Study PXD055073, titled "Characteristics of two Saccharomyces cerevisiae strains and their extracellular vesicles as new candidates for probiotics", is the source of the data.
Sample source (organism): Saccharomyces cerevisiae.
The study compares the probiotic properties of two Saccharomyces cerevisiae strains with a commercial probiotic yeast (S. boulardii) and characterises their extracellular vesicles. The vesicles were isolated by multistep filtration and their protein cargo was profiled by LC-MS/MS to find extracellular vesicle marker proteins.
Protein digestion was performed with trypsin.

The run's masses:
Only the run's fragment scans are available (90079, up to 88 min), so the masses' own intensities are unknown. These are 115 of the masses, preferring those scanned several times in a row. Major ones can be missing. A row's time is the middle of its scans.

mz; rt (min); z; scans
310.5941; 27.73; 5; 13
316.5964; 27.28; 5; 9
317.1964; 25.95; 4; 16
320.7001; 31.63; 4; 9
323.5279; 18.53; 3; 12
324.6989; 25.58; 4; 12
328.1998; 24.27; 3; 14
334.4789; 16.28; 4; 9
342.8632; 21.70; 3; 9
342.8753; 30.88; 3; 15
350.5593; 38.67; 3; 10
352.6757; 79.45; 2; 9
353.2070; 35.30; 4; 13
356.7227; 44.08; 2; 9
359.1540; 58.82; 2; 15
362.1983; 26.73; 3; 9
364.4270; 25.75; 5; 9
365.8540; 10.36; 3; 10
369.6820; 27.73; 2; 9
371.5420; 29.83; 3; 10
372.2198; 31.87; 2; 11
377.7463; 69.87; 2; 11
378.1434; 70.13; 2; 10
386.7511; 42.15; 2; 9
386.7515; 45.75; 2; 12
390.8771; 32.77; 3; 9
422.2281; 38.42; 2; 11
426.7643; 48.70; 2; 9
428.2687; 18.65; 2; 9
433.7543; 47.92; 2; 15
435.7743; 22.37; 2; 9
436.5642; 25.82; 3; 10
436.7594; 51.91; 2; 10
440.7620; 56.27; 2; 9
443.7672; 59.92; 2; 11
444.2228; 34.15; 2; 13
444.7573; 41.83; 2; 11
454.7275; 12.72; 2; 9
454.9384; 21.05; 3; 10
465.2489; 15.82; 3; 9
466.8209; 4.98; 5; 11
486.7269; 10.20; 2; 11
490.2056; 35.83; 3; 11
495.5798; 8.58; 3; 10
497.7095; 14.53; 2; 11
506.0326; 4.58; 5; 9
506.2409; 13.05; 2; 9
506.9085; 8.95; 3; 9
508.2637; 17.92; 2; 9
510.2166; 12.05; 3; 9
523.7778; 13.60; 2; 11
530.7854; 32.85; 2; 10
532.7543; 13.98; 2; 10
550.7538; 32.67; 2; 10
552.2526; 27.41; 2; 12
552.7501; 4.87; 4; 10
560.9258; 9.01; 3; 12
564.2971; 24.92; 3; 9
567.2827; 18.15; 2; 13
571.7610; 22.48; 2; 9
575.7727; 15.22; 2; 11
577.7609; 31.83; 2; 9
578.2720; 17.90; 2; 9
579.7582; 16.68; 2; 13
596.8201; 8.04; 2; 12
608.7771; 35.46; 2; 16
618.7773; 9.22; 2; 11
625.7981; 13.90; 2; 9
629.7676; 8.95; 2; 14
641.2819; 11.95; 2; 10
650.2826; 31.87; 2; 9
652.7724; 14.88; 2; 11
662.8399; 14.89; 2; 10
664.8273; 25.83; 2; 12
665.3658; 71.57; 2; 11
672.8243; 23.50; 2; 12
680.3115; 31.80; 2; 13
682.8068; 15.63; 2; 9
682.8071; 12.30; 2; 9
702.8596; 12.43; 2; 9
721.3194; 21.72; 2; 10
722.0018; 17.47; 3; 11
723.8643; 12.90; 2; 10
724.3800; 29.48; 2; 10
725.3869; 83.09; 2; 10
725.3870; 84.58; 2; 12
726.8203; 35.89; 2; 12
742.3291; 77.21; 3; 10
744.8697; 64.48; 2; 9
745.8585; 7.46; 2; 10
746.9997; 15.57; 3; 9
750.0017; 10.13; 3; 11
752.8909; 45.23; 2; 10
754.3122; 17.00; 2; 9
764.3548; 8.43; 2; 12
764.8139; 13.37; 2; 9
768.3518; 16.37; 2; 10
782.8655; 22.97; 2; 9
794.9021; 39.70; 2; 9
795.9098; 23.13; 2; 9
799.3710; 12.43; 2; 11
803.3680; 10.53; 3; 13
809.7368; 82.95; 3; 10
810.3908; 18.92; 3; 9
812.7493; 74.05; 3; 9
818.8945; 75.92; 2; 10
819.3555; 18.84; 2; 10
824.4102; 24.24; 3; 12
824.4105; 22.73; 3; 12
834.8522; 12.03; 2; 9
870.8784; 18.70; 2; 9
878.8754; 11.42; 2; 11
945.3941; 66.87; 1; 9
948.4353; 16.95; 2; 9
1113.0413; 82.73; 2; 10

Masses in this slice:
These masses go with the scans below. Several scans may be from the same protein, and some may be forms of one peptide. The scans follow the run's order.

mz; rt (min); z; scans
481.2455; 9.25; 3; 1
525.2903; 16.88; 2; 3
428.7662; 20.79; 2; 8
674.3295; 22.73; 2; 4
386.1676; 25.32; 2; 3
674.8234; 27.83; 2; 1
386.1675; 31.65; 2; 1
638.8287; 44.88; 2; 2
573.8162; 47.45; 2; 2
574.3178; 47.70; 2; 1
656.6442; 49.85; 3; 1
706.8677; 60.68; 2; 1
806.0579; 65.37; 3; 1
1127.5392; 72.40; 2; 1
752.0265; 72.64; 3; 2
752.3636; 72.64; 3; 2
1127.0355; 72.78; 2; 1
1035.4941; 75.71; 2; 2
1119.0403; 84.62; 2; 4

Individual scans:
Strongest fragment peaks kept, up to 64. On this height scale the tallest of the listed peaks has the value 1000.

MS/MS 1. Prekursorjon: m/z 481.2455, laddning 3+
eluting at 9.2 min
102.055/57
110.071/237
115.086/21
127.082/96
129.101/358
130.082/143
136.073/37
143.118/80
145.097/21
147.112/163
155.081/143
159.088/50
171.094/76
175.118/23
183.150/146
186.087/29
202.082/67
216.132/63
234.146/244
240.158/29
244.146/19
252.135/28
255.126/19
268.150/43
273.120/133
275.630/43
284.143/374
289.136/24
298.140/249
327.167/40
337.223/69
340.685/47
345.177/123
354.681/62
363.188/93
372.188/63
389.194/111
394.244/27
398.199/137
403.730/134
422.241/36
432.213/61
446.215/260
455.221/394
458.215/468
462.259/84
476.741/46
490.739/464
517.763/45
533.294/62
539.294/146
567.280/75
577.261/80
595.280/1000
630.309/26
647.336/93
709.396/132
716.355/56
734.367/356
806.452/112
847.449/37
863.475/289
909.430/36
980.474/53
Fragment matches: [(595.280, "b4"), (458.215, "b3"), (490.739, "b8^2+"), (455.221, "b7^2+"), (129.101, "y1-H2O"), (734.367, "y7"), (446.215, "b7-H2O^2+"), (298.140, "b4^2+"), (234.146, "y2"), (110.071, "imm(H)"), (147.112, "y1"), (398.199, "b6^2+"), (273.120, "int SNA"), (345.177, "y3-H2O"), (389.194, "b6-H2O^2+"), (363.188, "y3"), (647.336, "y6"), (462.259, "y4"), (577.261, "b4-H2O"), (567.280, "a4"), (202.082, "int SN"), (216.132, "y2-H2O"), (372.188, "int SNAV"), (354.681, "b5^2+"), (533.294, "y5"), (102.055, "imm(E)"), (716.355, "y7-H2O"), (980.474, "b8"), (847.449, "y8"), (909.430, "b7"), (186.087, "int NA"), (630.309, "y6-NH3"), (289.136, "b4-H2O^2+")]
What it could be:
#1 RWDHISNAVESK (prob. 99%)
Source protein: Lysophospholipase 3 (PLB3, Q08108)

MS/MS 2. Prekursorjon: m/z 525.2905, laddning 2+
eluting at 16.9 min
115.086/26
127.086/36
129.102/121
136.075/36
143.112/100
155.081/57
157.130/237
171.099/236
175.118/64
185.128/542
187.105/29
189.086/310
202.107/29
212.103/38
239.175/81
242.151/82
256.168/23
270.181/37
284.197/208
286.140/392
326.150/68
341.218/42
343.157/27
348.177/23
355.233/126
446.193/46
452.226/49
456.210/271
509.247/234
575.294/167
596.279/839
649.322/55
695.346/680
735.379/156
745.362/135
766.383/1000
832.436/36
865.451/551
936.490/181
Fragment matches: [(766.383, "y8"), (596.279, "y6"), (695.346, "y7"), (865.451, "y9"), (185.128, "b2"), (509.247, "y5"), (284.197, "b3"), (936.490, "y10"), (355.233, "b4"), (242.151, "int AVA"), (175.118, "y1"), (452.226, "y4"), (341.218, "int AVAV"), (270.181, "int VAV"), (136.075, "imm(Y)"), (348.177, "y7^2+")]
What it could be:
#1 IAVAVSGGGYR (prob. 99%)
Source protein: Lysophospholipase 3 (PLB3, Q08108)

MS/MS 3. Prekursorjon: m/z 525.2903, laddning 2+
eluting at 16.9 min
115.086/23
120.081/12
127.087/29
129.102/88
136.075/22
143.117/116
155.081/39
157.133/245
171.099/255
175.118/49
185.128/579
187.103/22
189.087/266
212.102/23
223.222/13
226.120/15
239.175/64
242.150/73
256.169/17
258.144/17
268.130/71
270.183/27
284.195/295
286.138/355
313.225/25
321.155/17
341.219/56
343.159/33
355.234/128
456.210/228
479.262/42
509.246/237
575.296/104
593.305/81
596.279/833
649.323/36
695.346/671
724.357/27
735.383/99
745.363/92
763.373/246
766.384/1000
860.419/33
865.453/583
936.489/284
Same precursor as scan 2 and at about the same time. Recurring here: scan 2's b4, y1, y5, y6, y7, y8, y9 and y10.
Fragment matches: [(766.384, "y8"), (596.279, "y6"), (695.346, "y7"), (865.453, "y9"), (185.128, "b2"), (284.195, "b3"), (936.489, "y10"), (157.133, "a2"), (509.246, "y5"), (355.234, "b4"), (242.150, "int AVA"), (341.219, "int AVAV"), (175.118, "y1"), (270.183, "int VAV"), (136.075, "imm(Y)"), (321.155, "y2-NH3"), (258.144, "int AVS")]
What it could be:
#1 IAVAVSGGGYR (prob. 99%)
Source protein: Lysophospholipase 3 (PLB3, Q08108)

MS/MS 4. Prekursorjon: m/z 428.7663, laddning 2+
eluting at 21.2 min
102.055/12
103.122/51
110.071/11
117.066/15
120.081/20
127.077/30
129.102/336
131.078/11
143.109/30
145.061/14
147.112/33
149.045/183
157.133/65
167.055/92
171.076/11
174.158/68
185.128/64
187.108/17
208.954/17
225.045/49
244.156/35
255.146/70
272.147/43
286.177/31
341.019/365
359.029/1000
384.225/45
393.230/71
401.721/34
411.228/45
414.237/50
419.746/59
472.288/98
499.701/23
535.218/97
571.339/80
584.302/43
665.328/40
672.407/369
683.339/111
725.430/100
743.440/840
Fragment matches: [(743.440, "y7"), (672.407, "y6"), (129.102, "y1-H2O"), (157.133, "a2"), (185.128, "b2"), (384.225, "b4"), (147.112, "y1")]
What it could be:
#1 IAQAVLNK (prob. 85%)
Source protein: Glycerol-3-phosphate O-acyltransferase 1 (SCT1, P32784)

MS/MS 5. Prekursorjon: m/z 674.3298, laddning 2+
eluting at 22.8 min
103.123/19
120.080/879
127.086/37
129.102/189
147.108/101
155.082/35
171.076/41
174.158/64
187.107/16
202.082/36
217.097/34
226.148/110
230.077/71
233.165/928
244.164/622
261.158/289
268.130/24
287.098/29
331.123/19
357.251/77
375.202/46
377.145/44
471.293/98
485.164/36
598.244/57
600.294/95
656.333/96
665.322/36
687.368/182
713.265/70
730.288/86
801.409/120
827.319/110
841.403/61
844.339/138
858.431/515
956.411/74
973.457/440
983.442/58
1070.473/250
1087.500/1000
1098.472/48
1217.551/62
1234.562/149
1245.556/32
Fragment matches: [(1087.500, "y10"), (233.165, "a2"), (120.080, "imm(F)"), (244.164, "y2"), (858.431, "y8"), (973.457, "y9"), (261.158, "b2"), (1070.473, "y10-NH3"), (129.102, "y1-H2O"), (687.368, "y6"), (1234.562, "y11"), (801.409, "y7"), (471.293, "y4"), (357.251, "y3"), (230.077, "int ND"), (1217.551, "y11-NH3"), (841.403, "y8-NH3"), (375.202, "b3"), (377.145, "int FND"), (202.082, "int NS"), (665.322, "p-H2O^2+"), (287.098, "int NDG"), (331.123, "int NSE")]
What it could be:
#1 LFNDGNSENLPK (prob. 99%)
Source protein: Lysophospholipase 3 (PLB3, Q08108)

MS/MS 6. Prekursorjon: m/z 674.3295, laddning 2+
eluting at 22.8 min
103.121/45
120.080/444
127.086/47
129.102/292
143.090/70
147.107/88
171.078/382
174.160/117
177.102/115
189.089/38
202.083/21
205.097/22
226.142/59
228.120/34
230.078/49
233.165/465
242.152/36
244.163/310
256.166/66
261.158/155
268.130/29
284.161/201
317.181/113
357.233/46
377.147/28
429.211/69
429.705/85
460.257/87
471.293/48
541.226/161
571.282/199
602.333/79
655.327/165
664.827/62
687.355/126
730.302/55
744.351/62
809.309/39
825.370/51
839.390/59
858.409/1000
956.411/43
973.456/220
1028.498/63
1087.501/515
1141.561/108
Same precursor as scan 5 and at about the same time. The peaks in common include that scan's b2, y2, y4, y6, y9 and y10.
Fragment matches: [(1087.501, "y10"), (233.165, "a2"), (120.080, "imm(F)"), (244.163, "y2"), (129.102, "y1-H2O"), (973.456, "y9"), (261.158, "b2"), (687.355, "y6"), (730.302, "b7-H2O"), (471.293, "y4"), (377.147, "int FND")]
What it could be:
#1 LFNDGNSENLPK (prob. 90%)
Source protein: Lysophospholipase 3 (PLB3, Q08108)

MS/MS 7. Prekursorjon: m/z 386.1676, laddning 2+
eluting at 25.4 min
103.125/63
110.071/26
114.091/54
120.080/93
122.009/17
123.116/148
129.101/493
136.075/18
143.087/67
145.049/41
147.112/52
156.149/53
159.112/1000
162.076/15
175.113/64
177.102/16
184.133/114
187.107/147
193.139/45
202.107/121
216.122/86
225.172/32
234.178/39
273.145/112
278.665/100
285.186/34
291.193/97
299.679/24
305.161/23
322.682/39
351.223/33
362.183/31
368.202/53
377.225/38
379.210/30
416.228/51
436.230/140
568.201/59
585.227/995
Fragment matches: [(159.112, "a2"), (585.227, "y5"), (187.107, "b2"), (436.230, "y4"), (120.080, "imm(F)"), (568.201, "y5-NH3"), (362.183, "y3-NH3"), (379.210, "y3"), (305.161, "y2-NH3")]
What it could be:
#1 SVC[Methylthio]GGFR (prob. 85%)

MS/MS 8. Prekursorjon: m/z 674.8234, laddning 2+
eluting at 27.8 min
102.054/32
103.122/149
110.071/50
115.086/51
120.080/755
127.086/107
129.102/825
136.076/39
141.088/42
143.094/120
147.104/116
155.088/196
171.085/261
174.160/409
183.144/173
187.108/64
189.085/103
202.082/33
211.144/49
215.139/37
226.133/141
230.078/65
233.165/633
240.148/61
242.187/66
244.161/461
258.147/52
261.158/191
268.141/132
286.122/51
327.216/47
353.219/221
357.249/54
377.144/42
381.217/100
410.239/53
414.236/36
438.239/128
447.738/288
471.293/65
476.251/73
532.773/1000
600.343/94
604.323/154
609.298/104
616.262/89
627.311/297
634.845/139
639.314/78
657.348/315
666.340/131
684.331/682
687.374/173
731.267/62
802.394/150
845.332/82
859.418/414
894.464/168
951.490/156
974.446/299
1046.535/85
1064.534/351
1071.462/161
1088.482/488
Relative to scan 5, the neutral mass is about 0.99 Da heavier. Recurring here: scan 5's b2, y2, y3, y4 and y6. Moved by the same mass: that scan's y7 to 802.394, y8 to 859.418, y9 to 974.446, y10 to 1088.482.
Fragment matches: [(129.102, "y1-H2O"), (120.080, "imm(F)"), (233.165, "a2"), (1088.482, "y10"), (244.161, "y2"), (859.418, "y8"), (974.446, "y9"), (261.158, "b2"), (687.374, "y6"), (1071.462, "y10-NH3"), (802.394, "y7"), (600.343, "y5"), (471.293, "y4"), (357.249, "y3"), (377.144, "int FND"), (102.054, "imm(E)")]
What it could be:
#1 LFNDGN[Deamidated]SENLPK (prob. 99%)
Source protein: Lysophospholipase 3 (PLB3, Q08108)

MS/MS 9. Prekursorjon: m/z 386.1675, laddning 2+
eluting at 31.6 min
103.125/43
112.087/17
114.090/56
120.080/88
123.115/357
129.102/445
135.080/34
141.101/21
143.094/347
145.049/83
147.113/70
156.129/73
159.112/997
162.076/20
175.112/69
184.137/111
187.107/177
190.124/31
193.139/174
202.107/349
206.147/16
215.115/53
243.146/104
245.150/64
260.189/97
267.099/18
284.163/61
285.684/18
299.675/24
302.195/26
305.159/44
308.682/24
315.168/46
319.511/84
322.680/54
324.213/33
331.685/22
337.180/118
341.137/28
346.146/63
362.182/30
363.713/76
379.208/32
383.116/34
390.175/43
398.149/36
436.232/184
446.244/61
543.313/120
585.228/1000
The same precursor as scan 7, but 6 min later. The peaks in common include scan 7's b2, y3, y4 and y5.
Fragment matches: [(585.228, "y5"), (159.112, "a2"), (436.232, "y4"), (187.107, "b2"), (120.080, "imm(F)"), (305.159, "y2-NH3"), (379.208, "y3"), (362.182, "y3-NH3"), (112.087, "imm(R-NH3)")]
What it could be:
#1 SVC[Methylthio]GGFR (prob. 75%)

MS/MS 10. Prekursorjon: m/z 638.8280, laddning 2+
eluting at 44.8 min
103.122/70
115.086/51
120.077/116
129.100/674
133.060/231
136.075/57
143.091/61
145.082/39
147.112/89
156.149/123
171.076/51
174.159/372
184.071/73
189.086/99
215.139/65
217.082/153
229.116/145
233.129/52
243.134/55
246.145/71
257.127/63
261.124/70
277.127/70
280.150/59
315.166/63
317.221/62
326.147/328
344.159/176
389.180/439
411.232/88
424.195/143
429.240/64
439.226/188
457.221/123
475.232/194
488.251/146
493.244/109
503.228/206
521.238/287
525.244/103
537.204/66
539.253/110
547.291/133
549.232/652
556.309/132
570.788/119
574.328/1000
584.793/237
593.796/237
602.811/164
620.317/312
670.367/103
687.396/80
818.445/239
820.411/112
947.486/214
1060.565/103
Fragment matches: [(818.445, "y7"), (947.486, "y8"), (217.082, "b2"), (1060.565, "y9"), (189.086, "a2"), (147.112, "y1"), (687.396, "y6"), (429.240, "y4-NH3"), (317.221, "y3")]
What it could be:
#1 TDLEMQIEGLK (prob. 90%)
Source protein: Keratin, type I cytoskeletal 16 (KRT16, P08779, Homo sapiens) (or a close relative), a common contaminant

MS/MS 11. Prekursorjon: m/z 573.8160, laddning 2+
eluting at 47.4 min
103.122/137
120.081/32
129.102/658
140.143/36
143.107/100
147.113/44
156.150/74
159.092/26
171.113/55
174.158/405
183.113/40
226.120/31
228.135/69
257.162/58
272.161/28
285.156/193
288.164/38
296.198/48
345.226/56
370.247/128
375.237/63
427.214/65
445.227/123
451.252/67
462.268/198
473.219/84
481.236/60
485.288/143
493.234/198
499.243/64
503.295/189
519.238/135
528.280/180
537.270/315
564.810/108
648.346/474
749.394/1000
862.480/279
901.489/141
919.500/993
Fragment matches: [(749.394, "y6"), (919.500, "y8"), (648.346, "y5"), (862.480, "y7"), (462.268, "y4"), (285.156, "b4"), (901.489, "y8-H2O"), (564.810, "p-H2O^2+"), (228.135, "b3"), (451.252, "y8-H2O^2+"), (375.237, "y3"), (257.162, "a4"), (171.113, "int GI"), (272.161, "int GLT"), (159.092, "imm(W)")]
What it could be:
#1 GGIGLTWSSIR (prob. 99%)
Source protein: Lysophospholipase 3 (PLB3, Q08108)

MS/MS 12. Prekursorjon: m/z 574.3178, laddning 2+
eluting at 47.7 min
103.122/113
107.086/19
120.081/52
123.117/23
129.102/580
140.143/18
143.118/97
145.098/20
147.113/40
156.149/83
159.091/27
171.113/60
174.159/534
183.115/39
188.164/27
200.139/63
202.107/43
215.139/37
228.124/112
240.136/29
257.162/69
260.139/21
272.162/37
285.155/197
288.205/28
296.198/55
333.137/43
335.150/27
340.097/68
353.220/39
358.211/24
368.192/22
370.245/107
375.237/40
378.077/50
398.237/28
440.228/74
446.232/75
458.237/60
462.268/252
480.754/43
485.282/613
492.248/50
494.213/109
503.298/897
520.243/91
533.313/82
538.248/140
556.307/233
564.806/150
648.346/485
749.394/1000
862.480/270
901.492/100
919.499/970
Fragment matches: [(749.394, "y6"), (919.499, "y8"), (648.346, "y5"), (862.480, "y7"), (462.268, "y4"), (285.155, "b4"), (564.806, "p-H2O^2+"), (370.245, "a5"), (901.492, "y8-H2O"), (143.118, "int GI-CO"), (257.162, "a4"), (200.139, "a3"), (458.237, "int GLTW"), (171.113, "int GI"), (375.237, "y3"), (215.139, "int LT"), (272.162, "int GLT"), (288.205, "y2"), (398.237, "b5"), (159.091, "imm(W)"), (358.211, "y3-NH3")]
What it could be:
#1 GGIGLTWSSIR with an M+1 precursor (prob. 99%)
Source protein: Lysophospholipase 3 (PLB3, Q08108)

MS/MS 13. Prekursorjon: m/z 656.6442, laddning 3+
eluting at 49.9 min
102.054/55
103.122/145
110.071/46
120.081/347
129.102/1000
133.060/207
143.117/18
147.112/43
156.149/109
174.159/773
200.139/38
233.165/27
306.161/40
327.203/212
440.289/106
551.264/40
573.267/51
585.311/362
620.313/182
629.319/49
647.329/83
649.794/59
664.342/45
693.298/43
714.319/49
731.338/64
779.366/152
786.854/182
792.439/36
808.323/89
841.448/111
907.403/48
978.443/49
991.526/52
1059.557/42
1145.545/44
Fragment matches: [(120.081, "imm(F)"), (841.448, "b7"), (808.323, "y7"), (102.054, "a1"), (978.443, "y9"), (907.403, "y8"), (693.298, "y6"), (1059.557, "b9"), (306.161, "y2")]
What it could be:
#1 ERDVDIIFAVDNSADMR with an M+2 precursor (prob. 80%)
Source protein: Lysophospholipase 3 (PLB3, Q08108), if the peptide is right

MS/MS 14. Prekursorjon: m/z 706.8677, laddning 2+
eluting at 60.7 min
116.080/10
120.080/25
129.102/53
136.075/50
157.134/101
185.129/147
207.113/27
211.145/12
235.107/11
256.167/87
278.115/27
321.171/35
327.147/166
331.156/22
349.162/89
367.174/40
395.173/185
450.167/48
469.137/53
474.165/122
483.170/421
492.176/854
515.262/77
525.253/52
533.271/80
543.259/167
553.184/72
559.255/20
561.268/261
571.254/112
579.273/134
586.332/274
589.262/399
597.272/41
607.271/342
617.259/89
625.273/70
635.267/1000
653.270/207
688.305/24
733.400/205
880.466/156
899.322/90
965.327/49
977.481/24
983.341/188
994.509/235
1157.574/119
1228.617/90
Fragment matches: [(586.332, "y5"), (994.509, "y8"), (733.400, "y6"), (880.466, "y7"), (185.129, "b2"), (1157.574, "y9"), (157.134, "a2"), (1228.617, "y10"), (256.167, "b3"), (533.271, "b5"), (515.262, "b5-H2O"), (136.075, "imm(Y)"), (120.080, "imm(F)"), (977.481, "y8-NH3")]
What it could be:
#1 ALAYNFFPSLNR (prob. 99%)
Source protein: Lysophospholipase 3 (PLB3, Q08108)

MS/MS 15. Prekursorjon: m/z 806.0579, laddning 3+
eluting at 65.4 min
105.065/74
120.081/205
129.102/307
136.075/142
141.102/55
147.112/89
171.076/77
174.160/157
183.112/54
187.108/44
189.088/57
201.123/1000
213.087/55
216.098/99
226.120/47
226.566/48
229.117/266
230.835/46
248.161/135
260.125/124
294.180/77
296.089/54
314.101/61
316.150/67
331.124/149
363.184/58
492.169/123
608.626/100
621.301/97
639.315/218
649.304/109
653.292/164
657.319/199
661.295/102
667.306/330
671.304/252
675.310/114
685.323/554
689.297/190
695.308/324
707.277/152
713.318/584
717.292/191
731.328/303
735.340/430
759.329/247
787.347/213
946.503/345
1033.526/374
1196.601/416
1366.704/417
Fragment matches: [(201.123, "a2"), (1366.704, "y12"), (1196.601, "y10"), (1033.526, "y9"), (946.503, "y8"), (129.102, "y1-H2O"), (229.117, "b2"), (120.081, "imm(F)"), (331.124, "int SQD"), (136.075, "imm(Y)"), (248.161, "y2"), (492.169, "int DFND"), (147.112, "y1"), (316.150, "b3"), (363.184, "y3")]
What it could be:
#1 DLSQDFNDIAVYSPNPFKDTK with an M+2 precursor (prob. 90%)
Source protein: Lysophospholipase 3 (PLB3, Q08108)

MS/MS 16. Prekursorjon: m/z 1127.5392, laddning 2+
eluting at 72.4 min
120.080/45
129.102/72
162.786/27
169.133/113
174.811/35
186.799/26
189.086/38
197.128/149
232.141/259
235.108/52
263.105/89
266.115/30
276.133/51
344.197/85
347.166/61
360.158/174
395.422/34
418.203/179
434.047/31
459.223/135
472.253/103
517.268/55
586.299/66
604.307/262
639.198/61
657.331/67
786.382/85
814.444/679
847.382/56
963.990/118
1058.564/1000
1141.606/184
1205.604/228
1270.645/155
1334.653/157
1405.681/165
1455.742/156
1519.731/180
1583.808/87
Fragment matches: [(1058.564, "y10"), (814.444, "y8"), (604.307, "y6"), (232.141, "y2"), (1205.604, "y11"), (1141.606, "y11-CH4SO"), (1519.731, "y14"), (418.203, "y4"), (360.158, "b3"), (1405.681, "y13"), (1334.653, "y12"), (1270.645, "y12-CH4SO"), (197.128, "int PV"), (459.223, "b4"), (169.133, "int PV-CO"), (472.253, "int PVFQ"), (263.105, "b2"), (344.197, "int FPV"), (586.299, "y6-H2O"), (347.166, "y3"), (517.268, "y5"), (235.108, "a2"), (276.133, "int FQ"), (120.080, "imm(F)")]
What it could be:
#1 DFPVFQNAEM[Oxidation]PFPISVADGR with an M+1 precursor (prob. 99%)
Source protein: Lysophospholipase 3 (PLB3, Q08108)

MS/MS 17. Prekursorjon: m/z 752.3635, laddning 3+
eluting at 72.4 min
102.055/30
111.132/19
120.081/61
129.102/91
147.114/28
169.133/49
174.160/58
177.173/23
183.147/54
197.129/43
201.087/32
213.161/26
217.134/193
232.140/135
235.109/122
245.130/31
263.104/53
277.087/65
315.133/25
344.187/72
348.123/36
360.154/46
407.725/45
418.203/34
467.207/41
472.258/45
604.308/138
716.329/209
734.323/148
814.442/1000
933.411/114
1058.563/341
Fragment matches: [(814.442, "y8"), (1058.563, "y10"), (716.329, "b6-H2O"), (217.134, "int FP-CO"), (604.308, "y6"), (232.140, "y2"), (235.109, "a2"), (277.087, "int EM[Oxidation]"), (120.081, "imm(F)"), (263.104, "b2"), (169.133, "int PV-CO"), (360.154, "b3"), (472.258, "y9-H2O^2+"), (407.725, "y8^2+"), (197.129, "int PV"), (348.123, "int AEM[Oxidation]"), (418.203, "y4"), (201.087, "int AE"), (245.130, "int FP"), (102.055, "imm(E)")]
What it could be:
#1 DFPVFQNAEM[Oxidation]PFPISVADGR with an M+2 precursor (prob. 90%)
Source protein: Lysophospholipase 3 (PLB3, Q08108)

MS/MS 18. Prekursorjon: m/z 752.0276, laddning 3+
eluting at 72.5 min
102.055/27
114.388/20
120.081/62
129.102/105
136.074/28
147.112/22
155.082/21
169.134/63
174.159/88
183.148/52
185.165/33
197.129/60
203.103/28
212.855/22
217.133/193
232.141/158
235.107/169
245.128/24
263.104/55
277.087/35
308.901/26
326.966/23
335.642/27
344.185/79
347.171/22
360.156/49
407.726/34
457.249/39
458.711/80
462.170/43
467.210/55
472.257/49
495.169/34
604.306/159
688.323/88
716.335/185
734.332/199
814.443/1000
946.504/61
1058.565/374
Fragment matches: [(814.443, "y8"), (1058.565, "y10"), (217.133, "int FP-CO"), (716.335, "b6-H2O"), (235.107, "a2"), (604.306, "y6"), (232.141, "y2"), (169.134, "int PV-CO"), (120.081, "imm(F)"), (197.129, "int PV"), (263.104, "b2"), (360.156, "b3"), (472.257, "y9-H2O^2+"), (462.170, "int NAEM[Oxidation]"), (277.087, "int EM[Oxidation]"), (407.726, "y8^2+"), (102.055, "imm(E)"), (245.128, "int FP"), (347.171, "y3")]
What it could be:
#1 DFPVFQNAEM[Oxidation]PFPISVADGR with an M+1 precursor (prob. 90%)
Source protein: Lysophospholipase 3 (PLB3, Q08108)

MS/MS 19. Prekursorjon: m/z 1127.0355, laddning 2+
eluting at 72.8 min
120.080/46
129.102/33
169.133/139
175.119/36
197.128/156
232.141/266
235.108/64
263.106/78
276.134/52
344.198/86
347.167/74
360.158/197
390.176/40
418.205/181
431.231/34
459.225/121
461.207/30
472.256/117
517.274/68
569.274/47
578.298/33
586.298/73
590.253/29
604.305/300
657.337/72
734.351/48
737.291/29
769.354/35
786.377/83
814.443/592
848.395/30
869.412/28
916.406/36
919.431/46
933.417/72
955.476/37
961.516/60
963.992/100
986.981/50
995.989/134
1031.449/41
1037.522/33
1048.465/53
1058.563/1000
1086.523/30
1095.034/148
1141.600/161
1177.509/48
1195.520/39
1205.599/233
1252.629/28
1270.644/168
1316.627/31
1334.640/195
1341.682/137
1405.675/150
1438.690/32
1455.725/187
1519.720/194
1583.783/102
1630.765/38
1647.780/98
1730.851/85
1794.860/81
Fragment matches: [(1058.563, "y10"), (814.443, "y8"), (604.305, "y6"), (232.141, "y2"), (1205.599, "y11"), (360.158, "b3"), (1334.640, "y12"), (1519.720, "y14"), (1455.725, "y14-CH4SO"), (418.205, "y4"), (1270.644, "y12-CH4SO"), (1141.600, "y11-CH4SO"), (197.128, "int PV"), (1405.675, "y13"), (1095.034, "p-CH4SO^2+"), (169.133, "int PV-CO"), (1341.682, "y13-CH4SO"), (995.989, "y18^2+"), (459.225, "b4"), (472.256, "int PVFQ"), (1583.783, "y15-CH4SO"), (963.992, "y18-CH4SO^2+"), (1647.780, "y15"), (344.198, "int FPV"), (1730.851, "y16-CH4SO"), (1794.860, "y16"), (347.167, "y3"), (586.298, "y6-H2O"), (657.337, "int PVFQNA"), (517.274, "y5"), (235.108, "a2"), (961.516, "y9"), (1048.465, "b9"), (276.134, "int FQ"), (986.981, "y18-H2O^2+"), (1177.509, "b10-H2O"), (734.351, "b6"), (919.431, "b8"), (120.080, "imm(F)"), (1031.449, "b9-NH3"), (390.176, "int FQN"), (1195.520, "b10"), (1630.765, "y15-NH3"), (175.119, "y1"), (431.231, "a4"), (1316.627, "y12-H2O"), (848.395, "b7")]
What it could be:
#1 DFPVFQNAEM[Oxidation]PFPISVADGR (prob. 99%)
Source protein: Lysophospholipase 3 (PLB3, Q08108)

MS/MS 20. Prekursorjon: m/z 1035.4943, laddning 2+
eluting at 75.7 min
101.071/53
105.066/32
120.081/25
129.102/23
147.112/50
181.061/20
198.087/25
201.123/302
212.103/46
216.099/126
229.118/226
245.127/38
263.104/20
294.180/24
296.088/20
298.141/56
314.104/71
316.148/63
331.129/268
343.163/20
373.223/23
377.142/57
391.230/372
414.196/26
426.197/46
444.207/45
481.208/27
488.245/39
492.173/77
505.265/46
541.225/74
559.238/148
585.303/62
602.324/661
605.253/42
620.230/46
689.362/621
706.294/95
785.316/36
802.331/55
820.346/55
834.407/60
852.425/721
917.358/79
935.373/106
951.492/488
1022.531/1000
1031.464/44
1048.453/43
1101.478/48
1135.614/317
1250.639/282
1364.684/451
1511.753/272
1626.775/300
Fragment matches: [(1022.531, "y9"), (852.425, "y7"), (602.324, "y5"), (689.362, "y6"), (951.492, "y8"), (1364.684, "y12"), (391.230, "y3"), (1135.614, "y10"), (201.123, "a2"), (1626.775, "y14"), (1250.639, "y11"), (1511.753, "y13"), (229.118, "b2"), (559.238, "b5"), (216.099, "int SQ"), (935.373, "b8"), (706.294, "b6"), (917.358, "b8-H2O"), (492.173, "int DFND"), (541.225, "b5-H2O"), (316.148, "b3"), (585.303, "y5-NH3"), (834.407, "y7-H2O"), (377.142, "int DFN"), (298.141, "b3-H2O"), (802.331, "b7-H2O"), (820.346, "b7"), (101.071, "imm(Q)"), (147.112, "y1"), (1101.478, "b10-H2O"), (426.197, "b4-H2O"), (212.103, "int PN"), (444.207, "b4"), (1048.453, "b9"), (488.245, "y4-NH3"), (245.127, "int PF"), (414.196, "int NDIA"), (120.081, "imm(F)"), (198.087, "int SQ-H2O"), (294.180, "y2"), (129.102, "y1-H2O"), (373.223, "y3-H2O"), (343.163, "int NDI"), (263.104, "int DF")]
What it could be:
#1 DLSQDFNDIAVYSPNPFK (prob. 99%)
Source protein: Lysophospholipase 3 (PLB3, Q08108)

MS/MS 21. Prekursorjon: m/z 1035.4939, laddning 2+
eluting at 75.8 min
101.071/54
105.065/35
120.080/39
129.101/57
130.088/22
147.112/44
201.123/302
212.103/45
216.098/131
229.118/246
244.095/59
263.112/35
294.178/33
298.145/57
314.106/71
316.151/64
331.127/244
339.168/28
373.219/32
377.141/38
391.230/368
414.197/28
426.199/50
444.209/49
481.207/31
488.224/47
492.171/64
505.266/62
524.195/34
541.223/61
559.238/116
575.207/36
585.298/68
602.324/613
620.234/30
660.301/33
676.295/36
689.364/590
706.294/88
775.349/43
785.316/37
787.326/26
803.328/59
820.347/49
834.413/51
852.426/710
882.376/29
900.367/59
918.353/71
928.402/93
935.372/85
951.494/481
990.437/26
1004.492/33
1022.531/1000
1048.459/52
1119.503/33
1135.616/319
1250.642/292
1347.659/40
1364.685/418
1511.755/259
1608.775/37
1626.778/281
Same precursor as scan 20 and at about the same time. Shared peaks include that scan's y7, y8, y9, y10, y11, y12, y13 and y14.
Fragment matches: [(1022.531, "y9"), (852.426, "y7"), (602.324, "y5"), (689.364, "y6"), (951.494, "y8"), (1364.685, "y12"), (391.230, "y3"), (1135.616, "y10"), (201.123, "a2"), (1250.642, "y11"), (1626.778, "y14"), (1511.755, "y13"), (229.118, "b2"), (331.127, "int SQD"), (216.098, "int SQ"), (559.238, "b5"), (935.372, "b8"), (918.353, "b8-NH3"), (585.298, "y5-NH3"), (492.171, "int DFND"), (316.151, "b3"), (541.223, "b5-H2O"), (244.095, "int QD"), (803.328, "b7-NH3"), (129.101, "y1-H2O"), (101.071, "imm(Q)"), (1048.459, "b9"), (834.413, "y7-H2O"), (426.199, "b4-H2O"), (444.209, "b4"), (820.347, "b7"), (212.103, "int PN"), (147.112, "y1"), (1347.659, "y12-NH3"), (120.080, "imm(F)"), (1608.775, "y14-H2O"), (1119.503, "b10"), (294.178, "y2"), (414.197, "int NDIA"), (130.088, "y1-NH3")]
What it could be:
#1 DLSQDFNDIAVYSPNPFK (prob. 99%)
Source protein: Lysophospholipase 3 (PLB3, Q08108)

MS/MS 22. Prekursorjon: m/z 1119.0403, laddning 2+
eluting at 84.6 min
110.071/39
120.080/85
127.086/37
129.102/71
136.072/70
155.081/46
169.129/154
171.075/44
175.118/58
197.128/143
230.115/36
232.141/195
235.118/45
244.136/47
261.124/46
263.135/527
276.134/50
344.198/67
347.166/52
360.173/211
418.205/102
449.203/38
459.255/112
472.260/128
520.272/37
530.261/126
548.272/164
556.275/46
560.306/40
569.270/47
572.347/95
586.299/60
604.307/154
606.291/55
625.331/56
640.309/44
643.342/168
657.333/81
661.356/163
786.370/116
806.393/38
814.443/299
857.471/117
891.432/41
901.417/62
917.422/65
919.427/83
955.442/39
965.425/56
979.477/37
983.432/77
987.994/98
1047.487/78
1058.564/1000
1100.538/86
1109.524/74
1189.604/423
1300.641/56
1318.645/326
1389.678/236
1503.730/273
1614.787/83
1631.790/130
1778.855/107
Compared with scan 19, this peptide measures about 15.99 Da lighter. Shared peaks include scan 19's b8, y1, y2, y3, y4, y6, y8 and y10. Moved by the same mass: scan 19's y11 to 1189.604, y12 to 1318.645, y13 to 1389.678, y14 to 1503.730, y15 to 1631.790.
Fragment matches: [(1058.564, "y10"), (1189.604, "y11"), (1318.645, "y12"), (814.443, "y8"), (1503.730, "y14"), (1389.678, "y13"), (232.141, "y2"), (604.307, "y6"), (197.128, "int PV"), (1631.790, "y15"), (472.260, "int PVFQ"), (1778.855, "y16"), (418.205, "y4"), (987.994, "y18^2+"), (120.080, "imm(F)"), (919.427, "b8"), (657.333, "int PVFQNA"), (344.198, "int FPV"), (901.417, "b8-H2O"), (586.299, "y6-H2O"), (175.118, "y1"), (1300.641, "y12-H2O"), (606.291, "b5"), (347.166, "y3"), (276.134, "int FQ"), (891.432, "a8"), (979.477, "y18-NH3^2+")]
What it could be:
#1 DFPVFQNAEMPFPISVADGR (prob. 99%)
Source protein: Lysophospholipase 3 (PLB3, Q08108)

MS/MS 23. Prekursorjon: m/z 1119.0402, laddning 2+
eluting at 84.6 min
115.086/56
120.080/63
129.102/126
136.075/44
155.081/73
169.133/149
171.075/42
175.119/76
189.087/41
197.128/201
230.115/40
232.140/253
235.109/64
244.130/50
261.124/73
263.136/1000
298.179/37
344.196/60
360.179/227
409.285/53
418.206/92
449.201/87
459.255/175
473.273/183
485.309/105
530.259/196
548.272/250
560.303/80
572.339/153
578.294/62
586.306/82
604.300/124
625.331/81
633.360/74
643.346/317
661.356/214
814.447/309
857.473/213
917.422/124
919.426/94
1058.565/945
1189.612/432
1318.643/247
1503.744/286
The same precursor as scan 22 and at about the same time. Shared peaks include scan 22's y2, y4, y6, y8, y10, y11, y12 and y14.
Fragment matches: [(1058.565, "y10"), (1189.612, "y11"), (814.447, "y8"), (1503.744, "y14"), (232.140, "y2"), (1318.643, "y12"), (197.128, "int PV"), (169.133, "int PV-CO"), (604.300, "y6"), (919.426, "b8"), (418.206, "y4"), (586.306, "y6-H2O"), (175.119, "y1"), (235.109, "a2"), (120.080, "imm(F)"), (344.196, "int FPV"), (298.179, "int PIS")]
What it could be:
#1 DFPVFQNAEMPFPISVADGR (prob. 90%)
Source protein: Lysophospholipase 3 (PLB3, Q08108)

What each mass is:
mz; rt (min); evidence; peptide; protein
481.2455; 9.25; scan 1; RWDHISNAVESK; PLB3
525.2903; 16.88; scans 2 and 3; IAVAVSGGGYR; PLB3
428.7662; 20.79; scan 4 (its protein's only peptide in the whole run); IAQAVLNK; SCT1 (rests on one peptide)
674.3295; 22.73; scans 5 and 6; LFNDGNSENLPK; PLB3
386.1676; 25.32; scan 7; SVC[Methylthio]GGFR; -
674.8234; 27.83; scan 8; LFNDGN[Deamidated]SENLPK; PLB3
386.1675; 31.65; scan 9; SVC[Methylthio]GGFR (uncertain); -
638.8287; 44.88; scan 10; TDLEMQIEGLK; KRT16 of Homo sapiens (or a close relative), a contaminant
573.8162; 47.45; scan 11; GGIGLTWSSIR; PLB3
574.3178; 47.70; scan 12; GGIGLTWSSIR with an M+1 precursor; PLB3
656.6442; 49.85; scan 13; ERDVDIIFAVDNSADMR with an M+2 precursor (uncertain); PLB3, if the peptide is right
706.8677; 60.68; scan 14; ALAYNFFPSLNR; PLB3
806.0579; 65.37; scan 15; DLSQDFNDIAVYSPNPFKDTK with an M+2 precursor; PLB3
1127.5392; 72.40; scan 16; DFPVFQNAEM[Oxidation]PFPISVADGR with an M+1 precursor; PLB3
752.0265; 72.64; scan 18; DFPVFQNAEM[Oxidation]PFPISVADGR with an M+1 precursor; PLB3
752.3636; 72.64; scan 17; DFPVFQNAEM[Oxidation]PFPISVADGR with an M+2 precursor; PLB3
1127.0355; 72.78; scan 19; DFPVFQNAEM[Oxidation]PFPISVADGR; PLB3
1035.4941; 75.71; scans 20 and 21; DLSQDFNDIAVYSPNPFK; PLB3
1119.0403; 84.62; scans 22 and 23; DFPVFQNAEMPFPISVADGR; PLB3

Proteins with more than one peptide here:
- Scans 1, 2, 3, 5, 6, 8, 11, 12, 14, 15, 16, 17, 18, 19, 20, 21, 22 and 23: 8 peptides of Lysophospholipase 3 (PLB3, Q08108). These scans cover residues 93-115, 204-215, 231-273 and 369-389 of its 686 residues. Scan 13 may belong here too.